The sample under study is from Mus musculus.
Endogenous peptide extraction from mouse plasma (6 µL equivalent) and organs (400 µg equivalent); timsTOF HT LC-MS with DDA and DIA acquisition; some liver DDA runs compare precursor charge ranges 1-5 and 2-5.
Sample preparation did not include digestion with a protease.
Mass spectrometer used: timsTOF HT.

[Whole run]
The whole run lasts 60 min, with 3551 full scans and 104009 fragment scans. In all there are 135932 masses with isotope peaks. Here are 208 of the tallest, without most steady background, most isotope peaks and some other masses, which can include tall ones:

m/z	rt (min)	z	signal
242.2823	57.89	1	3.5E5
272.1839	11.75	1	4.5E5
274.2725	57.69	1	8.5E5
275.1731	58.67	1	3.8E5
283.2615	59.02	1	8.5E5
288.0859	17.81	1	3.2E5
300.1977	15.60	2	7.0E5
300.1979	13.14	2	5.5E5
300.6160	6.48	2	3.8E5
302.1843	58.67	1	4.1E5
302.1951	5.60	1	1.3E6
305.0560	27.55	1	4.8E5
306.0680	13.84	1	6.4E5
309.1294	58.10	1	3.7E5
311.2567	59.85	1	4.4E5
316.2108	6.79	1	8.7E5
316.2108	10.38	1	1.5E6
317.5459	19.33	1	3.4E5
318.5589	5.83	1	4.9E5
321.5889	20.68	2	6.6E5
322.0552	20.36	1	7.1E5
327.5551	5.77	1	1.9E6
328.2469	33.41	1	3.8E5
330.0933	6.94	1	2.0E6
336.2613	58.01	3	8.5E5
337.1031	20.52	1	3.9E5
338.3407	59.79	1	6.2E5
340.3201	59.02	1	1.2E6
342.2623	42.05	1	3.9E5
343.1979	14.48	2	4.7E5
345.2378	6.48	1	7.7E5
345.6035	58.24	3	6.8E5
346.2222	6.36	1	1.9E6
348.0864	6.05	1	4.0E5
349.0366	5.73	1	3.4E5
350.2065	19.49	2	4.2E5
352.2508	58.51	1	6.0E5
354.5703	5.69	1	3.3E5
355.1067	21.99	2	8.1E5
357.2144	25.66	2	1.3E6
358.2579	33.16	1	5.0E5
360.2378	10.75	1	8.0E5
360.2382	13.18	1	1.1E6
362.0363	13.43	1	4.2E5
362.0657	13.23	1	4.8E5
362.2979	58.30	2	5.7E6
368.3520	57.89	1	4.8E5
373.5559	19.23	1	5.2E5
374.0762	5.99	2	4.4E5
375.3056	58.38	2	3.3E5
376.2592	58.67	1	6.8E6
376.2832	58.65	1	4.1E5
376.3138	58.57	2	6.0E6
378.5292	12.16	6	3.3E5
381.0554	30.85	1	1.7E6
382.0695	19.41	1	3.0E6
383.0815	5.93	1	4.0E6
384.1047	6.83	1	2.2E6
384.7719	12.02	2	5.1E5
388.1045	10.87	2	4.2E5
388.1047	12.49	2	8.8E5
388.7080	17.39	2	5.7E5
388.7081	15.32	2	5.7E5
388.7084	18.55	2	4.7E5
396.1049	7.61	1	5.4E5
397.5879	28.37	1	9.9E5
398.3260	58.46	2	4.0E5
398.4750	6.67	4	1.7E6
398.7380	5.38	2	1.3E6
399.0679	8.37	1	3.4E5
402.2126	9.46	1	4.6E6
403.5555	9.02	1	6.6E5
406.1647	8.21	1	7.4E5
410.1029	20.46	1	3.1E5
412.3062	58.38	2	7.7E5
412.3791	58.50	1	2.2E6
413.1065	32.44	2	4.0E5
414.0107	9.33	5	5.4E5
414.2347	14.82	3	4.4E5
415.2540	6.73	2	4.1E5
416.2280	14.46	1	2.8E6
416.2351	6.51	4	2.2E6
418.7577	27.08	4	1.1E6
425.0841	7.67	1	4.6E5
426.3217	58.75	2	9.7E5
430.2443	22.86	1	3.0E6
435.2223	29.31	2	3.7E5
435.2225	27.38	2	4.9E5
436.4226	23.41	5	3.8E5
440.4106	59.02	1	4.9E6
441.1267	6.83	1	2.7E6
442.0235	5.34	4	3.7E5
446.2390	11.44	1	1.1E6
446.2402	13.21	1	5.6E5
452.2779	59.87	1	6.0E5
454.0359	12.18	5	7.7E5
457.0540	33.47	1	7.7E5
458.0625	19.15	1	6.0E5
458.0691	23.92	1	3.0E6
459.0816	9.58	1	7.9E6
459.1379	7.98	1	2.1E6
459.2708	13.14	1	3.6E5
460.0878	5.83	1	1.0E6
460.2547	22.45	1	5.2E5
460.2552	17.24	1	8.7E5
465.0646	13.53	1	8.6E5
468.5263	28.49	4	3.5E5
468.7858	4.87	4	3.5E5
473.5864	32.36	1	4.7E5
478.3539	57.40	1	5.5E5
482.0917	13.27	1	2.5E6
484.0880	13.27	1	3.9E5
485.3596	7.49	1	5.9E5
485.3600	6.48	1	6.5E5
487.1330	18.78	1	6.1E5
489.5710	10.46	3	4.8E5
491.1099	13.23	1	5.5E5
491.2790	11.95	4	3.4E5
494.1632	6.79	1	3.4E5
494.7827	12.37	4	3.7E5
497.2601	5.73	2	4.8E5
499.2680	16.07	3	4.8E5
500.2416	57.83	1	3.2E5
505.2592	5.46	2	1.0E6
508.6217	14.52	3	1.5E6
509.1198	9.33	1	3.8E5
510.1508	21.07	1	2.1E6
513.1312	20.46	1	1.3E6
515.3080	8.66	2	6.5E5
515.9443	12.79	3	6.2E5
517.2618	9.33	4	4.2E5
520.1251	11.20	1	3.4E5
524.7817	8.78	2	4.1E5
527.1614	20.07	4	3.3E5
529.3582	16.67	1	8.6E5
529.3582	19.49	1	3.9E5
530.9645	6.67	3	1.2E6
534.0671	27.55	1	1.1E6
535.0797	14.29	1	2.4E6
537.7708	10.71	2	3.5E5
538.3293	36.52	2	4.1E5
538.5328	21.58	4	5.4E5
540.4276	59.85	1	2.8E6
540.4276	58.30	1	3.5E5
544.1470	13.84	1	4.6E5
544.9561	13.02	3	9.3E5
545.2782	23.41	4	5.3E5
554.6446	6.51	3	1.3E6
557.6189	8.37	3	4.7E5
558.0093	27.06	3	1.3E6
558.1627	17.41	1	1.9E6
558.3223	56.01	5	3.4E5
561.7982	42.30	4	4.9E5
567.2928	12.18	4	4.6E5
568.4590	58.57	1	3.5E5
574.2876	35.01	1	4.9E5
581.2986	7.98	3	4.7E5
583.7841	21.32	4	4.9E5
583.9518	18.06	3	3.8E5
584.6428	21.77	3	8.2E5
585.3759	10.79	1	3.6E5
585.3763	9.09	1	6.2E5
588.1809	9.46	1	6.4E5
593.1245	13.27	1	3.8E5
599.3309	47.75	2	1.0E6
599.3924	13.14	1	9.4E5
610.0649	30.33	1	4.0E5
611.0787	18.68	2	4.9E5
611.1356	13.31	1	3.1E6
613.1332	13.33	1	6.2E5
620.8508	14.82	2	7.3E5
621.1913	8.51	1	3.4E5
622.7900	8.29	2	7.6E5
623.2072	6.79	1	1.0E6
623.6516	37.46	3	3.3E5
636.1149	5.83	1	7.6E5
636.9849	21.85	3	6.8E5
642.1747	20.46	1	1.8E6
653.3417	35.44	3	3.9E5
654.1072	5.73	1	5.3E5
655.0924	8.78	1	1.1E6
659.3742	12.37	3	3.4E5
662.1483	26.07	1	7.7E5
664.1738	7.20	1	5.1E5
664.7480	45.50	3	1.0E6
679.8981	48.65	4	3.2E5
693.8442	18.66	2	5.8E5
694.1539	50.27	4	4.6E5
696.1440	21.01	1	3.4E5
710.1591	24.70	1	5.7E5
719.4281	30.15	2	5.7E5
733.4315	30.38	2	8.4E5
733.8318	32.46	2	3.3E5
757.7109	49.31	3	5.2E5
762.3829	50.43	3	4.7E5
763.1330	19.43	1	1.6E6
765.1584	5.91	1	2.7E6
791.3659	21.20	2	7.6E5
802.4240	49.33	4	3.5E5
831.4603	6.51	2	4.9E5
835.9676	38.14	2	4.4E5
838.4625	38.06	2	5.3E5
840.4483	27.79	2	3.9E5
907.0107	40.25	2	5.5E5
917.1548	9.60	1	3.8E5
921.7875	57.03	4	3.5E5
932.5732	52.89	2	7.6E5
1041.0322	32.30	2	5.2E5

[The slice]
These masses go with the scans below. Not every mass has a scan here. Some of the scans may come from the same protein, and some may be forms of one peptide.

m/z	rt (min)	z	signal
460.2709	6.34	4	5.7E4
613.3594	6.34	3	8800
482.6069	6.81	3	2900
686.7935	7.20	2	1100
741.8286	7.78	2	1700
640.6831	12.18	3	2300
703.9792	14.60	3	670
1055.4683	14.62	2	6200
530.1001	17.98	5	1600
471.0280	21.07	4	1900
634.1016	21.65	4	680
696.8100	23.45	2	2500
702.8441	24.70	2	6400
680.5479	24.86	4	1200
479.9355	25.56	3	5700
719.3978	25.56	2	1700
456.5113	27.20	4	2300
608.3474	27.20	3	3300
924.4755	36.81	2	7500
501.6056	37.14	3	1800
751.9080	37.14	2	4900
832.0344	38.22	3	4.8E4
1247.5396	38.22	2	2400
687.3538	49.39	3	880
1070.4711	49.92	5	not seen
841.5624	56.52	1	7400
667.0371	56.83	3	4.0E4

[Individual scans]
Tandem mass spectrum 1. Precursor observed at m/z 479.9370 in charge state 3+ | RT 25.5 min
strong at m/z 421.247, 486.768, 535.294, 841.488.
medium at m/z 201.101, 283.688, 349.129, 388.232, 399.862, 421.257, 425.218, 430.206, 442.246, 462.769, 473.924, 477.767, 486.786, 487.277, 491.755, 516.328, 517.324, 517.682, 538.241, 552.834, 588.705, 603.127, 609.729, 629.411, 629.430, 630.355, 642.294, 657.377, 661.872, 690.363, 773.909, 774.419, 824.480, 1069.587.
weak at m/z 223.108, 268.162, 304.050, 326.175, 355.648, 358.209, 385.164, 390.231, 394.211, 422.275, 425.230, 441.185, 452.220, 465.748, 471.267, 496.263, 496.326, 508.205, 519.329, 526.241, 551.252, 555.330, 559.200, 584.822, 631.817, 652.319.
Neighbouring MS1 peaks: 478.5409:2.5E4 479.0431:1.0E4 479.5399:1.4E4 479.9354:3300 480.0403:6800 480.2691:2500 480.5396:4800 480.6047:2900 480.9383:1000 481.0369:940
Putative peptide: TAPVPMPDLKNVR
ID confidence: 0.99
Other possibilities: n/a
From: Microtubule-associated protein tau (Mapt, P10637)
Labelled peaks: 388.232 -> y3 | 421.247 -> y7++ | 425.218 -> int(PVPM) | 473.924 -> p-H2O+++ | 477.767 -> y8-H2O++ | 486.768 -> y8++ | 516.328 -> y4 | 535.294 -> y9++ | 584.822 -> y10++ | 629.411 -> y5 | 841.488 -> y7 | 1069.587 -> y9

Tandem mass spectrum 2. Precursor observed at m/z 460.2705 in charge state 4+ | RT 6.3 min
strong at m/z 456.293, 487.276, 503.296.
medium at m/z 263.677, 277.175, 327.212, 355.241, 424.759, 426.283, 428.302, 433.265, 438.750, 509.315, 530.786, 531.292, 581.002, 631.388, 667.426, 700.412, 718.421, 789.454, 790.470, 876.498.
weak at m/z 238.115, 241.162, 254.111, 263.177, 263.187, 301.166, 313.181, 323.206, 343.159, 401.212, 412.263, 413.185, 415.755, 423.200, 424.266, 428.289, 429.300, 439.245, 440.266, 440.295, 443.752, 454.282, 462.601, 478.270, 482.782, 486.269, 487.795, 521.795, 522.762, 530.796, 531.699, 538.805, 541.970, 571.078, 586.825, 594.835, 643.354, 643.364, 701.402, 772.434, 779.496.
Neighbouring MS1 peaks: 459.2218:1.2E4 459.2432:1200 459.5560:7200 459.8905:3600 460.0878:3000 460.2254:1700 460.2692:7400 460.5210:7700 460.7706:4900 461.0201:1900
Putative peptide: VVRTPPKSPSASKSRLQ
ID confidence: 0.99
Other possibilities: n/a
From: Microtubule-associated protein tau (Mapt, P10637)
Labelled peaks: 277.175 -> b5++ | 323.206 -> int(PPK) | 343.159 -> int(SPSA) | 355.241 -> b3 | 424.266 -> b8-H2O++ | 424.759 -> b8-NH3++ | 433.265 -> b8++ | 438.750 -> y8++ | 456.293 -> b4 | 478.270 -> y9-H2O++ | 486.269 -> y4-NH3 | 487.276 -> y9++ | 503.296 -> y4 | 521.795 -> y10-H2O++ | 530.796 -> y10++ | 594.835 -> y11++ | 631.388 -> y5 | 643.364 -> y12++ | 700.412 -> y6-H2O | 701.402 -> y6-NH3 | 718.421 -> y6 | 772.434 -> y7-NH3 | 789.454 -> y7 | 876.498 -> y8

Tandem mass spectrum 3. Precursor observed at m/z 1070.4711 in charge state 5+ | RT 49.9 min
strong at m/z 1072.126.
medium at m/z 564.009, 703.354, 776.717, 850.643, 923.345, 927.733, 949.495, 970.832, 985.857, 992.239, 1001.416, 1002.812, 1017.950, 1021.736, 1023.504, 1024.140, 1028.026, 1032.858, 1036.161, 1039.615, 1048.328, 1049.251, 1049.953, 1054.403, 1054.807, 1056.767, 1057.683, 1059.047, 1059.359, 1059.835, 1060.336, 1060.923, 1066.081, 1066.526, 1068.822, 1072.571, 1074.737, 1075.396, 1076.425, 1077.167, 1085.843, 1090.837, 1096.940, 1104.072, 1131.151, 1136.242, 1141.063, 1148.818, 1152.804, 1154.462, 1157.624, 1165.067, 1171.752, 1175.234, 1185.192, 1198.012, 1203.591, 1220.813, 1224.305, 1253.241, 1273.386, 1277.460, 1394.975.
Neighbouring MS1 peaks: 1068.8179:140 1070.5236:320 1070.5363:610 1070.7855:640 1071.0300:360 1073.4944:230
Putative peptide: no confident match

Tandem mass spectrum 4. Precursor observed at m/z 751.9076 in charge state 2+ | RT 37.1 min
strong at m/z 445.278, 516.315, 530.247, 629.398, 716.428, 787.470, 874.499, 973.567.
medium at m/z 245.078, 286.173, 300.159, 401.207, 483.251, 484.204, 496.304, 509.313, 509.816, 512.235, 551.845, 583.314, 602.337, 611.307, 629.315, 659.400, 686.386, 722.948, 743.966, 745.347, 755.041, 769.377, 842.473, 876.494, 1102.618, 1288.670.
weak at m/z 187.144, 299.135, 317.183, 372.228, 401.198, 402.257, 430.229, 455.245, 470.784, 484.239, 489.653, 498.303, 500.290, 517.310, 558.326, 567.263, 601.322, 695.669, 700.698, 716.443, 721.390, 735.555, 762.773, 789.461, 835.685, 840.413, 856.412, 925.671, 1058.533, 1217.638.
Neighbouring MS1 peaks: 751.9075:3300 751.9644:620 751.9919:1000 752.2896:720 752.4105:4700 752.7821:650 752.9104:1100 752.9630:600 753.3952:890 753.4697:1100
Putative peptide: TLADEVSASLAKQGL
ID confidence: 0.99
Other possibilities: n/a
From: Microtubule-associated protein tau (Mapt, P10637)
Labelled peaks: 187.144 -> a2 | 245.078 -> int(DE) | 286.173 -> b3 | 300.159 -> y3-NH3 | 317.183 -> y3 | 401.207 -> b4 | 445.278 -> y4 | 512.235 -> b5-H2O | 516.315 -> y5 | 530.247 -> b5 | 601.322 -> a6 | 611.307 -> b6-H2O | 629.315 -> b6 | 629.398 -> y6 | 716.428 -> y7 | 769.377 -> b8-H2O | 787.470 -> y8 | 856.412 -> b9-H2O | 874.499 -> y9 | 973.567 -> y10 | 1058.533 -> b11 | 1102.618 -> y11 | 1217.638 -> y12 | 1288.670 -> y13

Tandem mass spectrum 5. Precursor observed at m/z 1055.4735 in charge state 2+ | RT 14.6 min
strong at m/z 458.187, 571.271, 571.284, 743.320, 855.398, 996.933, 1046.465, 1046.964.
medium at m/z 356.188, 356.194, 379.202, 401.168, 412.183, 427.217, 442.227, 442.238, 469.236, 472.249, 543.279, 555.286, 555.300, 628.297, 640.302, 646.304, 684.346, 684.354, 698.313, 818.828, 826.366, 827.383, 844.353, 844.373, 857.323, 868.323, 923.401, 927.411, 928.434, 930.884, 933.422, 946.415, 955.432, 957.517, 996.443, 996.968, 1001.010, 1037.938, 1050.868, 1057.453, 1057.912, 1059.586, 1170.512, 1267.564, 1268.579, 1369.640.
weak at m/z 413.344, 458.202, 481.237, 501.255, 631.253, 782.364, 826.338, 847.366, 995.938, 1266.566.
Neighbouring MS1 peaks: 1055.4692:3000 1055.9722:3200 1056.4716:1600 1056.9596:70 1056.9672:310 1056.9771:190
Putative peptide: AEEAGIGDTPNQEDQAAGHVT
ID confidence: 0.99
Other possibilities: n/a
From: Microtubule-associated protein tau (Mapt, P10637)
Labelled peaks: 356.194 -> y3 | 401.168 -> b4 | 458.187 -> b5 | 543.279 -> a6 | 555.286 -> y6 | 571.271 -> b6 | 628.297 -> b7 | 743.320 -> b8 | 826.366 -> b9-H2O | 844.373 -> b9 | 855.398 -> y17++ | 923.401 -> b10-H2O | 927.411 -> y9 | 946.415 -> b19++ | 955.432 -> y19++ | 995.938 -> b20++ | 996.443 -> b20++ iso1 | 1046.465 -> p-H2O++ | 1046.964 -> p-NH3++ | 1266.566 -> y12 | 1267.564 -> y12 iso1

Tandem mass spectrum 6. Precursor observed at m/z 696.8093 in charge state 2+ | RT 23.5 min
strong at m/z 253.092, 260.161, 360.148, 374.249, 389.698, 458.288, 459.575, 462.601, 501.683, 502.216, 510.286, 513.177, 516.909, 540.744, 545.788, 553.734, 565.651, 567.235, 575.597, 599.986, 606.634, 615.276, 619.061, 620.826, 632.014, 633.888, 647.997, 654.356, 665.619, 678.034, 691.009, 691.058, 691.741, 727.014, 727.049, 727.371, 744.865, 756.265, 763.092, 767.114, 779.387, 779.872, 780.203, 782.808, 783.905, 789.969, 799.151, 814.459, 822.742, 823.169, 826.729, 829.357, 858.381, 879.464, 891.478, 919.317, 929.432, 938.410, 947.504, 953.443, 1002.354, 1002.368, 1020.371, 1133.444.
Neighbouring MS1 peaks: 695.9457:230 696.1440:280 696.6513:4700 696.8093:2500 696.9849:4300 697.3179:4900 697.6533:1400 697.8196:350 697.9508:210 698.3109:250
Putative peptide: MEDHAGDYTLLQ
ID confidence: 0.90
Other possibilities: n/a
From: Microtubule-associated protein tau (Mapt, P10637)
Labelled peaks: 260.161 -> y2 | 501.683 -> b9-H2O++ | 513.177 -> b4 | 567.235 -> b10++ | 756.265 -> b7 | 919.317 -> b8 | 1002.368 -> b9-H2O | 1020.371 -> b9 | 1133.444 -> b10

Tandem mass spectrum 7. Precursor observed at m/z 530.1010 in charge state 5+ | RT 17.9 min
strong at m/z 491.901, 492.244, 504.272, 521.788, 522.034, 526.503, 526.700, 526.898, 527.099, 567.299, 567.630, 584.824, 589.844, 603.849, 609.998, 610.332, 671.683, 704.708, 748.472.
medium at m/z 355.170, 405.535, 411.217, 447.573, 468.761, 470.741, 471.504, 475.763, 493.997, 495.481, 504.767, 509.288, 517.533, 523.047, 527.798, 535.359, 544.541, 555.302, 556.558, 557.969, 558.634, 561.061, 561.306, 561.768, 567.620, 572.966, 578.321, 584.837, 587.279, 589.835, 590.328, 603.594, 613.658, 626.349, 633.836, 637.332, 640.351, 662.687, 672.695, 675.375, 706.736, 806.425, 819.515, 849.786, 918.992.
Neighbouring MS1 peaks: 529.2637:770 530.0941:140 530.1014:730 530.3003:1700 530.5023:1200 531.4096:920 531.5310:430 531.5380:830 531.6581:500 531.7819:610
Putative peptide: SMPRREGMERKDLLKANVKIFK
ID confidence: 0.90
Other possibilities: n/a
From: Malate dehydrogenase, cytoplasmic (Mdh1, P14152)
Labelled peaks: 491.901 -> b12+++ | 526.503 -> p-H2O^5 | 526.700 -> p-NH3^5 | 526.898 -> p-NH3^5 iso1 | 527.099 -> p-NH3^5 iso2 | 535.359 -> y4 | 567.299 -> b14+++ | 567.630 -> b14+++ iso1 | 609.998 -> b15+++ | 610.332 -> b5-H2O | 671.683 -> b17+++ | 704.708 -> b18+++ | 748.472 -> y6 | 819.515 -> y7

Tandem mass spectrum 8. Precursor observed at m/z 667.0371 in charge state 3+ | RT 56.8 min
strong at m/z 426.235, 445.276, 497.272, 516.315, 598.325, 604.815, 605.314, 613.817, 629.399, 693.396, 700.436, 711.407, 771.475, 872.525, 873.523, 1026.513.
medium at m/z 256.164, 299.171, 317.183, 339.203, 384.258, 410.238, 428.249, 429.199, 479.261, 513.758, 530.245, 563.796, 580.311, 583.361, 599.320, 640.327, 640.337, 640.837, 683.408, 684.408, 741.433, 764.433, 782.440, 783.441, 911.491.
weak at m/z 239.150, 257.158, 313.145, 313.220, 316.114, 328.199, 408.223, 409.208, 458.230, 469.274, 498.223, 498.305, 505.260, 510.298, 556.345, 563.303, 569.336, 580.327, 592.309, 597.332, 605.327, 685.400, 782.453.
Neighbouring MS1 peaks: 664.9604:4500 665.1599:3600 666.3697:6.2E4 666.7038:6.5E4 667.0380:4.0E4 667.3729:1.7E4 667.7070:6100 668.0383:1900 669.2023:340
Against scan 4, the neutral mass is about 496.29 Da heavier. The peaks in common include that scan's y3, y4, y5 and y6. Shifted by that mass: that scan's b5 to 1026.513 (b10 here).
Putative peptide: SPQLATLADEVSASLAKQGL
ID confidence: 0.85
Other possibilities: n/a
From: Microtubule-associated protein tau (Mapt, P10637)
Labelled peaks: 299.171 -> y3-H2O | 316.114 -> int(ADE) | 317.183 -> y3 | 328.199 -> int(AKQ) | 339.203 -> int(PQL) | 408.223 -> b4-H2O | 409.208 -> b4-NH3 | 410.238 -> int(PQLA) | 426.235 -> b4 | 428.249 -> y4-NH3 | 429.199 -> int(LADE) | 445.276 -> y4 | 469.274 -> a5 | 479.261 -> b5-H2O | 497.272 -> b5 | 516.315 -> y5 | 580.311 -> b6-H2O | 598.325 -> b6 | 629.399 -> y6 | 683.408 -> a7 | 693.396 -> b7-H2O | 711.407 -> b7 | 764.433 -> b8-H2O | 782.440 -> b8 | 1026.513 -> b10

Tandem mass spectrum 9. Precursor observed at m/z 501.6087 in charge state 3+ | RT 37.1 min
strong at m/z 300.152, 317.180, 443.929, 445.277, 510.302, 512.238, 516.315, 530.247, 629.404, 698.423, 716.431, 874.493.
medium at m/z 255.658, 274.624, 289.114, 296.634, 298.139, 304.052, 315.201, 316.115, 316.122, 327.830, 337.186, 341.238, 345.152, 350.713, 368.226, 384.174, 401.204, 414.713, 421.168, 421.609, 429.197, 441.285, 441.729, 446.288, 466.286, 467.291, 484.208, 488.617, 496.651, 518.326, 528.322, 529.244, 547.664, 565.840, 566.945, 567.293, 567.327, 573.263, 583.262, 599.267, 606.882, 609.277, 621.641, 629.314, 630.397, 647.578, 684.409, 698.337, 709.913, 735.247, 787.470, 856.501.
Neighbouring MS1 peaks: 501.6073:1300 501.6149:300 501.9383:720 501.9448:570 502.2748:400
The same neutral mass as scan 4, at another charge and at about the same time. The peaks in common include that scan's b6, y3, y4, y5, y6, y7, y8 and y9.
Putative peptide: TLADEVSASLAKQGL
ID confidence: 0.99
Other possibilities: n/a
From: Microtubule-associated protein tau (Mapt, P10637)
Labelled peaks: 300.152 -> y3-NH3 | 315.201 -> y6++ | 316.115 -> int(ADE) | 317.180 -> y3 | 401.204 -> b4 | 429.197 -> int(LADE) | 441.285 -> int(LAKQ) | 445.277 -> y4 | 512.238 -> b5-H2O | 516.315 -> y5 | 530.247 -> b5 | 629.314 -> b6 | 629.404 -> y6 | 698.337 -> b7-H2O | 698.423 -> y7-H2O | 716.431 -> y7 | 787.470 -> y8 | 856.501 -> y9-H2O | 874.493 -> y9

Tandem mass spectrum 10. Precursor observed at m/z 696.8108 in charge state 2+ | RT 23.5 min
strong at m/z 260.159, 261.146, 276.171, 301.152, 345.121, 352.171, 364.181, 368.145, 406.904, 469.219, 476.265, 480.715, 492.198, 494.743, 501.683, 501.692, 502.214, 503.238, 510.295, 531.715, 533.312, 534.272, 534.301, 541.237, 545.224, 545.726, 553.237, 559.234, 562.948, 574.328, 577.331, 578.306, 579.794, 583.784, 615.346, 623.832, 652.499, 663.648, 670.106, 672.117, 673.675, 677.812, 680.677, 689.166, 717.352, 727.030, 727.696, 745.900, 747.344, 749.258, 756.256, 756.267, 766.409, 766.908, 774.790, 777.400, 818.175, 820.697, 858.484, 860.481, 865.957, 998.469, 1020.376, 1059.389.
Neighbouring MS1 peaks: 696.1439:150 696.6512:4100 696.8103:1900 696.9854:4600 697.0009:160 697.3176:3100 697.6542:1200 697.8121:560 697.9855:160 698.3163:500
The same precursor as scan 6 and at about the same time. Shared peaks include that scan's b7, b9 and y2.
Putative peptide: MEDHAGDYTLLQ
ID confidence: 0.90
Other possibilities: n/a
From: Microtubule-associated protein tau (Mapt, P10637)
Labelled peaks: 260.159 -> y2 | 501.683 -> b9-H2O++ | 756.267 -> b7 | 1020.376 -> b9

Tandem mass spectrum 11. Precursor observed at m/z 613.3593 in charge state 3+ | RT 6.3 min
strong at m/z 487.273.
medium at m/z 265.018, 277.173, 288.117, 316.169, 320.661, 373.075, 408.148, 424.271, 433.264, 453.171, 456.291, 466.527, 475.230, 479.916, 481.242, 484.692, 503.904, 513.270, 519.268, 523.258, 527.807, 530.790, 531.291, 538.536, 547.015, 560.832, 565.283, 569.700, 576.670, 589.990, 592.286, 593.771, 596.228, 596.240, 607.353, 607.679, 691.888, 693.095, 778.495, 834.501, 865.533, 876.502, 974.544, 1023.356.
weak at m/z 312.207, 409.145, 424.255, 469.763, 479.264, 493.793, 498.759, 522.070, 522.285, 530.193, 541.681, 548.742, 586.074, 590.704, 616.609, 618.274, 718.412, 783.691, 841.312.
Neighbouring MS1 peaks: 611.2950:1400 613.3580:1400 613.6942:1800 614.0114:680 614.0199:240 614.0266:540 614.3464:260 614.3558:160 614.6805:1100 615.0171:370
Same neutral mass as scan 2, in a different charge state and at about the same time. Recurring here: scan 2's b4, b5++, b8++, y6, y8, y9++ and y10++.
Putative peptide: VVRTPPKSPSASKSRLQ
ID confidence: 0.90
Other possibilities: n/a
From: Microtubule-associated protein tau (Mapt, P10637)
Labelled peaks: 277.173 -> b5++ | 424.255 -> b8-H2O++ | 433.264 -> b8++ | 456.291 -> b4 | 487.273 -> y9++ | 522.285 -> y10-NH3++ | 530.790 -> y10++ | 531.291 -> y10++ iso1 | 560.832 -> b11++ | 607.353 -> p-H2O+++ | 607.679 -> p-NH3+++ | 691.888 -> y13++ | 718.412 -> y6 | 778.495 -> b7 | 865.533 -> b8 | 876.502 -> y8

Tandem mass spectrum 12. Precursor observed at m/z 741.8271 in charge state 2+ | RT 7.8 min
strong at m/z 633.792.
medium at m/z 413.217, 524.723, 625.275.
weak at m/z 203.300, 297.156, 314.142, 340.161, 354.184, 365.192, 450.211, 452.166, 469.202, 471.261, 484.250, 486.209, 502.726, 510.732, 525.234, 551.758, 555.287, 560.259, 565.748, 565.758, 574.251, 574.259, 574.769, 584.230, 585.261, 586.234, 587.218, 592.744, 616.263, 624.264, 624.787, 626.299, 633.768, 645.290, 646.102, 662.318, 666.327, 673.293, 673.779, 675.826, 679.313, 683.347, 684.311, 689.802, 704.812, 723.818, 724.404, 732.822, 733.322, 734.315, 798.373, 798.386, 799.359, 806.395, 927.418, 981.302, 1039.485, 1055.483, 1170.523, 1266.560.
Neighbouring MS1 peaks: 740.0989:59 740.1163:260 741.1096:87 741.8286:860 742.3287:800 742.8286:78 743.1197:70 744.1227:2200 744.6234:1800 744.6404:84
Compared with scan 5, this peptide measures about 627.29 Da lighter. Shared peaks include that scan's y6, y9 and y12.
Putative peptide: DTPNQEDQAAGHVT
ID confidence: 0.99
Other possibilities: n/a
From: Microtubule-associated protein tau (Mapt, P10637)
Labelled peaks: 340.161 -> int(PNQ) | 365.192 -> int(AGHV) | 413.217 -> y4 | 469.202 -> int(PNQE) | 484.250 -> y5 | 555.287 -> y6 | 584.230 -> int(PNQED) | 585.261 -> y11++ | 624.787 -> y12-H2O++ | 625.275 -> y12-NH3++ | 633.792 -> y12++ | 666.327 -> y7-NH3 | 673.293 -> b13-H2O++ | 673.779 -> b13-NH3++ | 683.347 -> y7 | 684.311 -> y13++ | 732.822 -> p-H2O++ | 733.322 -> p-H2O++ iso1 | 798.373 -> y8 | 927.418 -> y9 | 1055.483 -> y10 | 1266.560 -> y12

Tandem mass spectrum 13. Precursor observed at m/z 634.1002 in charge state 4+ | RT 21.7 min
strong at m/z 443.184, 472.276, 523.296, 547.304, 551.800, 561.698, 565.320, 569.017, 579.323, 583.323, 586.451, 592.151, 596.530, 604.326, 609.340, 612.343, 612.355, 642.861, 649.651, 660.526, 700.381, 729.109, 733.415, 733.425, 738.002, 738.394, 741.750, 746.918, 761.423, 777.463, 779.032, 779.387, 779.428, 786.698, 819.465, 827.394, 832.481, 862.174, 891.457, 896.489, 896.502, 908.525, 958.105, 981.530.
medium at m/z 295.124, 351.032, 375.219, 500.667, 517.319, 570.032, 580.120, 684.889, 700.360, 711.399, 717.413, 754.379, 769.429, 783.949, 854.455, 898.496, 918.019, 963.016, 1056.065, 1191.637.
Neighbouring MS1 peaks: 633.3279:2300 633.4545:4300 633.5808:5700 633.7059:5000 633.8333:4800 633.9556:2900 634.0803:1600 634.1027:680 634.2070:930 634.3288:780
Putative peptide: TPPKSPSASKSRLQTAPVPMPDLK
ID confidence: 0.90
Other possibilities: n/a
From: Microtubule-associated protein tau (Mapt, P10637)
Labelled peaks: 375.219 -> y3 | 472.276 -> y4 | 604.326 -> b12-NH3++ | 700.360 -> y6 | 733.415 -> b14++ | 783.949 -> b15++ | 819.465 -> b16++ | 896.489 -> y8 | 908.525 -> b18-H2O++ | 981.530 -> b10

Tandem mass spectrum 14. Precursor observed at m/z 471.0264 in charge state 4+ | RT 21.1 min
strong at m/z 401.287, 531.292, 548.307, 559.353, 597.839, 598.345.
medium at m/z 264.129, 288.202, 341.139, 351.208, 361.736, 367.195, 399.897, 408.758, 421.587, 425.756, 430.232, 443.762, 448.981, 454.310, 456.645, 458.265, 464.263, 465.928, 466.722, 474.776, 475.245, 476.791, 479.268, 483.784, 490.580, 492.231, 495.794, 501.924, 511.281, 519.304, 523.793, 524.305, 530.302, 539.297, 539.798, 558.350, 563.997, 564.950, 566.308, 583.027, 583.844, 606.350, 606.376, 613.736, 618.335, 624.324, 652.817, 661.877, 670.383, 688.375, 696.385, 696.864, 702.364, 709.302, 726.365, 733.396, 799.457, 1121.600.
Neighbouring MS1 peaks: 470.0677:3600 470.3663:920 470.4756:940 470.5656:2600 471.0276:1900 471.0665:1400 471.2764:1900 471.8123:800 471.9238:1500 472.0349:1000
Putative peptide: GVQKKRPWDVQSALLR
ID confidence: 0.90
Other possibilities: n/a
From: Protein DENND6B (Dennd6b, Q9D9V7)
Labelled peaks: 288.202 -> y2 | 401.287 -> y3 | 454.310 -> y4-H2O | 539.297 -> b9-H2O++ | 539.798 -> b9-NH3++ | 548.307 -> b9++ | 559.353 -> y5 | 597.839 -> b10++ | 598.345 -> b10++ iso1 | 661.877 -> b11++ | 670.383 -> y6-NH3 | 696.385 -> b12-H2O++ | 696.864 -> b12-NH3++

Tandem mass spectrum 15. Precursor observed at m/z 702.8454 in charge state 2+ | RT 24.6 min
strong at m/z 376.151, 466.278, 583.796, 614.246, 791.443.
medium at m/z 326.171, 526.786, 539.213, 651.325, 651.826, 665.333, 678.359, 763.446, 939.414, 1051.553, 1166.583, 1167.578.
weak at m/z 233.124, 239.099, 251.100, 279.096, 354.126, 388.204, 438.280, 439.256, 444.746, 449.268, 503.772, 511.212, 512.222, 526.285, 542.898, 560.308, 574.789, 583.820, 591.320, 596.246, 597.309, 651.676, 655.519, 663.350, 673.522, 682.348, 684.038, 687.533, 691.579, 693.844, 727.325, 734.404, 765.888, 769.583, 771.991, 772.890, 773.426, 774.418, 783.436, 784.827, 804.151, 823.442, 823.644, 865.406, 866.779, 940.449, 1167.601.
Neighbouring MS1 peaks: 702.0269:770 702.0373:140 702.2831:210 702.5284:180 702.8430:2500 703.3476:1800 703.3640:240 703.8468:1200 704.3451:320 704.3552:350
Putative peptide: KHSLPDLPYDYG
ID confidence: 0.99
Other possibilities: n/a
From: Superoxide dismutase [Mn], mitochondrial (Sod2, P09671)
Labelled peaks: 239.099 -> y2 | 251.100 -> int(YD-CO) | 279.096 -> int(YD) | 326.171 -> int(LPD) | 354.126 -> y3 | 376.151 -> int(PYD) | 438.280 -> a4 | 439.256 -> int(LPDL) | 444.746 -> b8++ | 466.278 -> b4 | 526.285 -> b9++ | 539.213 -> int(PYDY) | 574.789 -> b10-H2O++ | 583.796 -> b10++ | 596.246 -> y5-H2O | 614.246 -> y5 | 665.333 -> b11++ | 678.359 -> b6 | 693.844 -> p-H2O++ | 727.325 -> y6 | 763.446 -> a7 | 773.426 -> b7-H2O | 774.418 -> b7-NH3 | 791.443 -> b7 | 939.414 -> y8 | 1051.553 -> b9 | 1166.583 -> b10 | 1167.578 -> b10 iso1

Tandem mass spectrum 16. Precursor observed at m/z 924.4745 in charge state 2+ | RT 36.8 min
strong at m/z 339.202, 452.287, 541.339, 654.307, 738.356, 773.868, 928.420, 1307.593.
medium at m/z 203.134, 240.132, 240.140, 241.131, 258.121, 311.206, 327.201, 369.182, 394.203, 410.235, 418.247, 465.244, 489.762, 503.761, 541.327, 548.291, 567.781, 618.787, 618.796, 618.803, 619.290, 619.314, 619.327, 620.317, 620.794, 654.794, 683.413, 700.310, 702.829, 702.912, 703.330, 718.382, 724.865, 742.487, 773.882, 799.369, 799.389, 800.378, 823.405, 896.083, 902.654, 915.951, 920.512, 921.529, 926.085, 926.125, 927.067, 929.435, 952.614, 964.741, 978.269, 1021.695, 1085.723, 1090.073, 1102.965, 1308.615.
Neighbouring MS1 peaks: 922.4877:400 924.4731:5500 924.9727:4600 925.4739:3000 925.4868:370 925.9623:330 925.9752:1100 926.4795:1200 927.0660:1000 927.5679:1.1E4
Putative peptide: [Acetyl]-MESGPRVEPGPGAPAAVLA
ID confidence: 0.95
Other possibilities: n/a
From: MAP7 domain-containing protein 1 (Map7d1, A2AJI0)
Labelled peaks: 240.132 -> int(APA) | 339.202 -> int(PAAV) | 452.287 -> int(PAAVL) | 465.244 -> int(PGAPAA) | 541.339 -> y6 | 618.787 -> b12++ | 654.307 -> b13++ | 700.310 -> b6 | 702.829 -> b14++ | 703.330 -> b14++ iso1 | 738.356 -> b15++ | 773.868 -> b16++ | 799.369 -> b7 | 823.405 -> b17++ | 915.951 -> p-NH3++ | 920.512 -> y11 | 928.420 -> b8 | 1307.593 -> b13

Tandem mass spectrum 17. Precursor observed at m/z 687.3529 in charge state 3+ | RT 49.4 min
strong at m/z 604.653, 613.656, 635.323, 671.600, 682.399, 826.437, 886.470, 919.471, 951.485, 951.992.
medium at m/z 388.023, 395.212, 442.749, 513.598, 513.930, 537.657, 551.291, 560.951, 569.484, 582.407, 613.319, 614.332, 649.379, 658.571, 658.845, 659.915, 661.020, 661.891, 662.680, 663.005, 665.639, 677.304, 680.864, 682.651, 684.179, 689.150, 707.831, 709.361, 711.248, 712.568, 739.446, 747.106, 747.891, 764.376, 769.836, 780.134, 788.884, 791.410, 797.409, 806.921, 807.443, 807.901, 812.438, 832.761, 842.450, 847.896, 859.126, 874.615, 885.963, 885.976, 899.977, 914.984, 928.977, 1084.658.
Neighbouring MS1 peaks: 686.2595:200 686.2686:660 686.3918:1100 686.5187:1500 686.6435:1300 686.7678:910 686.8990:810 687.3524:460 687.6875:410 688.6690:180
Putative peptide: SAMSAAKAIADHIRDIWFG
ID confidence: 0.90
Other possibilities: n/a
From: Malate dehydrogenase, cytoplasmic (Mdh1, P14152)
Labelled peaks: 806.921 -> y14++ | 826.437 -> b16++ | 842.450 -> y15++ | 885.963 -> y16++ | 919.471 -> b17++ | 951.485 -> y17++ | 951.992 -> y17++ iso1

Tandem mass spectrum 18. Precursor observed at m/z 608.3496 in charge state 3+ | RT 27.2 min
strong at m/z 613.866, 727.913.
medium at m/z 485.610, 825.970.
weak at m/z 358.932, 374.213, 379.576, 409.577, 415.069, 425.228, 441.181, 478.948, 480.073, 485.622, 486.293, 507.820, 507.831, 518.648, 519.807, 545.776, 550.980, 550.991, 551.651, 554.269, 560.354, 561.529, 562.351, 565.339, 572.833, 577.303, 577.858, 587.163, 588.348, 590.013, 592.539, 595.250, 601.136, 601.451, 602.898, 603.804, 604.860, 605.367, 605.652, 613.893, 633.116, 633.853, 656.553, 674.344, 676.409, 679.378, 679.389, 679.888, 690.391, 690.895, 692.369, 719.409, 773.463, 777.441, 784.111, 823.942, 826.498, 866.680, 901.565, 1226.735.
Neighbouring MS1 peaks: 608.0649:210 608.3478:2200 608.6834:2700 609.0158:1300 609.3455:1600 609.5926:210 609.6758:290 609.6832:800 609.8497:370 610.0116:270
Against scan 1, this peptide measures about 385.24 Da heavier. Shifted by that mass, divided by the ion's charge: scan 1's y3 to 773.463 (y7 here), y4 to 901.565 (y8 here), y7 to 1226.735 (y11 here), y7++ to 613.866 (y11++ here), y8++ to 679.389 (y12++ here).
Putative peptide: TAPVPMPDLKNVRSKIG
ID confidence: 0.99
Other possibilities: n/a
From: Microtubule-associated protein tau (Mapt, P10637)
Labelled peaks: 441.181 -> int(PMPD) | 507.820 -> y9++ | 554.269 -> int(PMPDL) | 560.354 -> y5 | 565.339 -> y10++ | 604.860 -> y11-H2O++ | 613.866 -> y11++ | 679.389 -> y12++ | 679.888 -> y12++ iso1 | 719.409 -> y13-NH3++ | 727.913 -> y13++ | 773.463 -> y7 | 777.441 -> y14++ | 825.970 -> y15++ | 901.565 -> y8 | 1226.735 -> y11

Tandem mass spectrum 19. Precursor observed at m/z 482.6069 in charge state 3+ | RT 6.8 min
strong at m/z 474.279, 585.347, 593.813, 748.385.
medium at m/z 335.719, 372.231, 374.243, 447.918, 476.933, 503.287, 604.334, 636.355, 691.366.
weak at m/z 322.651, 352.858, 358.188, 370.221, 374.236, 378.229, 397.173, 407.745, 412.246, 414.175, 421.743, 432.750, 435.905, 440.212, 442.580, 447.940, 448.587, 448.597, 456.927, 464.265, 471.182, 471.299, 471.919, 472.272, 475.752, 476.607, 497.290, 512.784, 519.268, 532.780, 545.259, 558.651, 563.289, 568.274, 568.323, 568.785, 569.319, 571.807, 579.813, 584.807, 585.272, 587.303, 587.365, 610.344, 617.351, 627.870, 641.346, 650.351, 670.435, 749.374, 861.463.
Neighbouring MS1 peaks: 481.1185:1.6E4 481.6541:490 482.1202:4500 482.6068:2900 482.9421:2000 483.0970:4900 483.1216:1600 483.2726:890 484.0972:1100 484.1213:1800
Putative peptide: NVRSKIGSTENLK
ID confidence: 0.99
Other possibilities: n/a
From: Microtubule-associated protein tau (Mapt, P10637)
Labelled peaks: 370.221 -> b3 | 374.243 -> y3 | 378.229 -> b7++ | 421.743 -> b8++ | 472.272 -> b9++ | 476.607 -> p-H2O+++ | 476.933 -> p-NH3+++ | 503.287 -> y4 | 568.323 -> b5-NH3 | 584.807 -> b11-H2O++ | 585.347 -> b5 | 587.303 -> y5-NH3 | 593.813 -> b11++ | 604.334 -> y5 | 641.346 -> b12-H2O++ | 650.351 -> b12++ | 691.366 -> y6 | 748.385 -> y7 | 861.463 -> y8

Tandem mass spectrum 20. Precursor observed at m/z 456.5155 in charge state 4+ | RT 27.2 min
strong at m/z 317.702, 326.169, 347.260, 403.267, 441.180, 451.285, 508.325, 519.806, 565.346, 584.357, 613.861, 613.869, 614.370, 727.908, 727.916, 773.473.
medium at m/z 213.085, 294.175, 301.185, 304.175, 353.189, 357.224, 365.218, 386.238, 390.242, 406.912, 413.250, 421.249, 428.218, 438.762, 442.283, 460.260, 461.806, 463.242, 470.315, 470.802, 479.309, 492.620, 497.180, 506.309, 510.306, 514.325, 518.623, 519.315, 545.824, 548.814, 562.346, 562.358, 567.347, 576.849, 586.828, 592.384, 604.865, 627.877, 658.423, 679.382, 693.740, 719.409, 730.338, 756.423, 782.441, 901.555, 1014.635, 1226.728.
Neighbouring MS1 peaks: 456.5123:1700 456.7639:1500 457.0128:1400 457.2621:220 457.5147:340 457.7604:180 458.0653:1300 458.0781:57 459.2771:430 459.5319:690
The same neutral mass as scan 18, at another charge and at about the same time. The peaks in common include scan 18's y7, y8, y10++, y11, y11++, y12++ and y13++.
Putative peptide: TAPVPMPDLKNVRSKIG
ID confidence: 0.90
Other possibilities: n/a
From: Microtubule-associated protein tau (Mapt, P10637)
Labelled peaks: 326.169 -> int(PDL) | 365.218 -> int(APVP) | 386.238 -> y4-H2O | 441.180 -> int(PMPD) | 442.283 -> y8-H2O++ | 451.285 -> y8++ | 518.623 -> y14+++ | 565.346 -> y10++ | 604.865 -> y11-H2O++ | 613.861 -> y11++ | 679.382 -> y12++ | 719.409 -> y13-NH3++ | 727.908 -> y13++ | 756.423 -> y7-NH3 | 773.473 -> y7 | 901.555 -> y8 | 1014.635 -> y9 | 1226.728 -> y11

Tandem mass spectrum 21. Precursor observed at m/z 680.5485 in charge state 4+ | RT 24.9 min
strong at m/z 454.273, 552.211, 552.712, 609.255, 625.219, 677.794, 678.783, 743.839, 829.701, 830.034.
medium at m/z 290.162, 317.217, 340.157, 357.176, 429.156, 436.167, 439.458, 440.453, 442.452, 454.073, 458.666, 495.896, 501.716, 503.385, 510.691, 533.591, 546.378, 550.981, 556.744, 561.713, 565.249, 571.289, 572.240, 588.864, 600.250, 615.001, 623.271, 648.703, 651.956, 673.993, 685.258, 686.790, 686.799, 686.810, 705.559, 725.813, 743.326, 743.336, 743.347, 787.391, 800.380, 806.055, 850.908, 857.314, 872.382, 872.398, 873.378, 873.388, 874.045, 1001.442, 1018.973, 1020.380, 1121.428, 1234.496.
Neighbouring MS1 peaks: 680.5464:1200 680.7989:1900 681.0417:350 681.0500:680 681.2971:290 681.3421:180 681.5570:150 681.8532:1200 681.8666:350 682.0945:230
Putative peptide: TMEDHAGDYTLLQDQEGDMDHGLK
ID confidence: 0.99
Other possibilities: n/a
From: Microtubule-associated protein tau (Mapt, P10637)
Labelled peaks: 317.217 -> y3 | 357.176 -> int(LQD) | 429.156 -> b8++ | 454.273 -> y4 | 495.896 -> y13+++ | 510.691 -> b9++ | 533.591 -> y14+++ | 552.211 -> b10-H2O++ | 552.712 -> b10-H2O++ iso1 | 556.744 -> y10-NH3++ | 565.249 -> y10++ | 677.794 -> y12-H2O++ | 685.258 -> b6 | 686.790 -> y12++ | 743.336 -> y13++ | 829.701 -> y22+++ | 830.034 -> y22+++ iso1 | 857.314 -> b8 | 872.398 -> y8 | 873.378 -> y23+++ | 1001.442 -> y9 | 1020.380 -> b9 | 1121.428 -> b10 | 1234.496 -> b11

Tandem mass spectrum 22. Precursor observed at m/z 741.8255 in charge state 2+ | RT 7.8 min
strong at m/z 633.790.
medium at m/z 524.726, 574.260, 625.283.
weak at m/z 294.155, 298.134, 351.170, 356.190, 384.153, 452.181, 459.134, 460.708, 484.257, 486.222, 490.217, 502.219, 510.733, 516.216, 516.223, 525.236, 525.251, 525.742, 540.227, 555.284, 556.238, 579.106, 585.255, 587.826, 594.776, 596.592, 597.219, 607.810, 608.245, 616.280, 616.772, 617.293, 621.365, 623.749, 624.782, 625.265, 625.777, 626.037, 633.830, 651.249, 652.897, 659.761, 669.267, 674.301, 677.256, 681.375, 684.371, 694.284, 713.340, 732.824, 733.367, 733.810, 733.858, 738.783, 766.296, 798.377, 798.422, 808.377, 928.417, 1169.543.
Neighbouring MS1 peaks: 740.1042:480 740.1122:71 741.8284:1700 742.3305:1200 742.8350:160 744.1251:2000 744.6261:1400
Same precursor as scan 12 and at about the same time. Recurring here: that scan's y5, y6, y8, y11++ and y12++.
Putative peptide: DTPNQEDQAAGHVT
ID confidence: 0.99
Other possibilities: n/a
From: Microtubule-associated protein tau (Mapt, P10637)
Labelled peaks: 294.155 -> int(GHV) | 356.190 -> y3 | 484.257 -> y5 | 555.284 -> y6 | 556.238 -> b5 | 585.255 -> y11++ | 623.749 -> b12-H2O++ | 624.782 -> y12-H2O++ | 625.283 -> y12-NH3++ | 633.790 -> y12++ | 732.824 -> p-H2O++ | 798.377 -> y8

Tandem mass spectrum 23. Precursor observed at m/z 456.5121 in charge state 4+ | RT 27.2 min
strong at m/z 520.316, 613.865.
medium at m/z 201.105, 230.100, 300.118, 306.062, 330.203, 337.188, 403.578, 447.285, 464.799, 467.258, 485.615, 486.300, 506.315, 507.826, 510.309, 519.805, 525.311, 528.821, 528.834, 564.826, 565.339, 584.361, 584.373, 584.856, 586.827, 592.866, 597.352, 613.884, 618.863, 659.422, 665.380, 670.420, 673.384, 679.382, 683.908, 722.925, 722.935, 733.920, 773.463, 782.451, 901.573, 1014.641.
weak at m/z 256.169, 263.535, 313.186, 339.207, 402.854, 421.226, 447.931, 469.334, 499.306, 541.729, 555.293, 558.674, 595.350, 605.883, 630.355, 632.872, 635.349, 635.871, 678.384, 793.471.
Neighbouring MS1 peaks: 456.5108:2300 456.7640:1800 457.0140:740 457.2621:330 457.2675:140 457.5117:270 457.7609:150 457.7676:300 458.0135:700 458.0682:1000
Same neutral mass as scan 18, at another charge and at about the same time. Recurring here: scan 18's y7, y9++, y10++, y11++ and y12++.
Putative peptide: TAPVPMPDLKNVRSKIG
ID confidence: 0.99
Other possibilities: n/a
From: Microtubule-associated protein tau (Mapt, P10637)
Labelled peaks: 485.615 -> y13+++ | 499.306 -> y9-NH3++ | 507.826 -> y9++ | 565.339 -> y10++ | 613.865 -> y11++ | 659.422 -> y6 | 679.382 -> y12++ | 773.463 -> y7 | 1014.641 -> y9

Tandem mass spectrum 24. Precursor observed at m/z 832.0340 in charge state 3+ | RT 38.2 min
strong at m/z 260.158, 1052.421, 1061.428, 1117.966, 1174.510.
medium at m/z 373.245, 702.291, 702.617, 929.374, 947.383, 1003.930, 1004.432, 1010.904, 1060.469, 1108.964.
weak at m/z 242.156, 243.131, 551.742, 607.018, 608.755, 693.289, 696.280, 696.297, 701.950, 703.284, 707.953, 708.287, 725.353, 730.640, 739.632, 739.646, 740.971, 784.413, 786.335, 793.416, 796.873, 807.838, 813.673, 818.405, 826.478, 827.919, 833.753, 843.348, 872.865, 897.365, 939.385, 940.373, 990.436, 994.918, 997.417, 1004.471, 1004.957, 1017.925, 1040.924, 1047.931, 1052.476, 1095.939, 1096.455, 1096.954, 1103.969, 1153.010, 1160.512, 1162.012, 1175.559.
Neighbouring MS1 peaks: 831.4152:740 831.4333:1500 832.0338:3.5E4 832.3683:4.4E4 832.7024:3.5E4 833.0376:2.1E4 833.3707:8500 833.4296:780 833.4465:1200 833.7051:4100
Putative peptide: [Acetyl]-ADPRQEFDTMEDHAGDYTLLQ
ID confidence: 0.90
Other possibilities: n/a
From: Microtubule-associated protein tau (Mapt, P10637)
Labelled peaks: 243.131 -> y2-NH3 | 260.158 -> y2 | 373.245 -> y3 | 551.742 -> b9++ | 608.755 -> b10-NH3++ | 807.838 -> b13++ | 843.348 -> b14++ | 929.374 -> b16++ | 1010.904 -> b17++ | 1052.421 -> b18-H2O++ | 1061.428 -> b18++ | 1108.964 -> b19-H2O++ | 1117.966 -> b19++ | 1174.510 -> b20++

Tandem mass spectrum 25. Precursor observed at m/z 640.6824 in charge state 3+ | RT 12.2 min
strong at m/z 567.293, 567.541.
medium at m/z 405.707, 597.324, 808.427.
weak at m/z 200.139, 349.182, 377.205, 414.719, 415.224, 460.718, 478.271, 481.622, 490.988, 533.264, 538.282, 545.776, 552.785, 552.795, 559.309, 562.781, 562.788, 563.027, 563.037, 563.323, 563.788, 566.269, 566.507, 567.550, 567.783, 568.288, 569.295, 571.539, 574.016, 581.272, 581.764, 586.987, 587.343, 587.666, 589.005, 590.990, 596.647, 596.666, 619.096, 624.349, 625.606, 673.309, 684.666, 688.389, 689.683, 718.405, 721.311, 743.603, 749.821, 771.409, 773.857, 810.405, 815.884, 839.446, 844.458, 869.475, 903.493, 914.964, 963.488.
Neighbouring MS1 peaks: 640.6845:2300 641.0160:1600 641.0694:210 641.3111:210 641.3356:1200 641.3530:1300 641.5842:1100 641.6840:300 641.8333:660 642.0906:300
Putative peptide: STENLKHQPGGGKVQIIN
ID confidence: 0.60
Other possibilities: n/a
From: Microtubule-associated protein tau (Mapt, P10637), if the peptide is right
Labelled peaks: 405.707 -> b7++ | 624.349 -> y12++ | 688.389 -> y13++ | 810.405 -> b7

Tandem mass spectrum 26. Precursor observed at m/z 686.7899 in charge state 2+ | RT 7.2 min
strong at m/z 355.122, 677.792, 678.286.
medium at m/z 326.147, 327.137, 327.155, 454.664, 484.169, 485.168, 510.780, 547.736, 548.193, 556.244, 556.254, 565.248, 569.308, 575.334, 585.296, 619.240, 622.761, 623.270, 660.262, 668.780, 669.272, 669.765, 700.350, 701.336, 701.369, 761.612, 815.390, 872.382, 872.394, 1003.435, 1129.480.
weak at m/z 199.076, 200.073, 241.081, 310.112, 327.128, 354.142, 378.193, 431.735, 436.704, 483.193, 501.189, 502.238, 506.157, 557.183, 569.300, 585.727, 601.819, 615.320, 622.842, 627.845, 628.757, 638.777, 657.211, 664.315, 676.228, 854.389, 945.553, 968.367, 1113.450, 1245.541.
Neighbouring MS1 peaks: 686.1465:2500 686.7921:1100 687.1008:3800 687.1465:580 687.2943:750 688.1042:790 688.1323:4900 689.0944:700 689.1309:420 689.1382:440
Putative peptide: QDQEGDMDHGLK
ID confidence: 0.90
Other possibilities: n/a
From: Microtubule-associated protein tau (Mapt, P10637)
Labelled peaks: 310.112 -> int(DHG) | 354.142 -> b3-H2O | 355.122 -> b3-NH3 | 436.704 -> y8++ | 484.169 -> b4-NH3 | 501.189 -> b4 | 548.193 -> b10-H2O++ | 556.244 -> y10-H2O++ | 565.248 -> y10++ | 569.308 -> y5 | 622.761 -> y11++ | 677.792 -> p-H2O++ | 678.286 -> p-NH3++ | 700.350 -> y6 | 854.389 -> y8-H2O | 872.394 -> y8 | 1129.480 -> y10

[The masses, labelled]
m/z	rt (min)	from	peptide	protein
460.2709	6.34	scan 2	VVRTPPKSPSASKSRLQ	Mapt
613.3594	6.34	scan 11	VVRTPPKSPSASKSRLQ	Mapt
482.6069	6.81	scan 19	NVRSKIGSTENLK	Mapt
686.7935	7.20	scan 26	QDQEGDMDHGLK	Mapt
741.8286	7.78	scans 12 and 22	DTPNQEDQAAGHVT	Mapt
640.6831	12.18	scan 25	STENLKHQPGGGKVQIIN (uncertain)	Mapt, if the peptide is right
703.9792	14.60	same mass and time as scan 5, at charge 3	AEEAGIGDTPNQEDQAAGHVT	Mapt
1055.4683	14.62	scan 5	AEEAGIGDTPNQEDQAAGHVT	Mapt
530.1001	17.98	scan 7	SMPRREGMERKDLLKANVKIFK	Mdh1
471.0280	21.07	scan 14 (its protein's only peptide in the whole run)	GVQKKRPWDVQSALLR	Dennd6b (rests on one peptide)
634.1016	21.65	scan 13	TPPKSPSASKSRLQTAPVPMPDLK	Mapt
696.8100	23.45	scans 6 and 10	MEDHAGDYTLLQ	Mapt
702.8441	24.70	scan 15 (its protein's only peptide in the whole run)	KHSLPDLPYDYG	Sod2 (rests on one peptide)
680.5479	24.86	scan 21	TMEDHAGDYTLLQDQEGDMDHGLK	Mapt
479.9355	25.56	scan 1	TAPVPMPDLKNVR	Mapt
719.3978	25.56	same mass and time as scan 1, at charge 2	TAPVPMPDLKNVR	Mapt
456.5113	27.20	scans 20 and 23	TAPVPMPDLKNVRSKIG	Mapt
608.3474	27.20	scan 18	TAPVPMPDLKNVRSKIG	Mapt
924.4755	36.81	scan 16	[Acetyl]-MESGPRVEPGPGAPAAVLA	Map7d1
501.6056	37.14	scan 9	TLADEVSASLAKQGL	Mapt
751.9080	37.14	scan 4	TLADEVSASLAKQGL	Mapt
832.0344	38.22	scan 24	[Acetyl]-ADPRQEFDTMEDHAGDYTLLQ	Mapt
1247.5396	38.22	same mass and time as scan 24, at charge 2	[Acetyl]-ADPRQEFDTMEDHAGDYTLLQ	Mapt
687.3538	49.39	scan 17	SAMSAAKAIADHIRDIWFG	Mdh1
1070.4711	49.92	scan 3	unassigned	-
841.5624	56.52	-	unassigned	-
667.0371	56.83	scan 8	SPQLATLADEVSASLAKQGL	Mapt

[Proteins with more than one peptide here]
- Scans 1, 2, 4, 5, 6, 8, 9, 10, 11, 12, 13, 18, 19, 20, 21, 22, 23, 24 and 26: 13 peptides of Microtubule-associated protein tau (Mapt, P10637). These scans cover residues 2-33, 92-112, 520-559 and 714-733 of its 733 residues. Scan 25 may belong here too.
- Scans 7 and 17: 2 peptides of Malate dehydrogenase, cytoplasmic (Mdh1, P14152). These scans cover residues 89-110 and 242-260 of its 334 residues.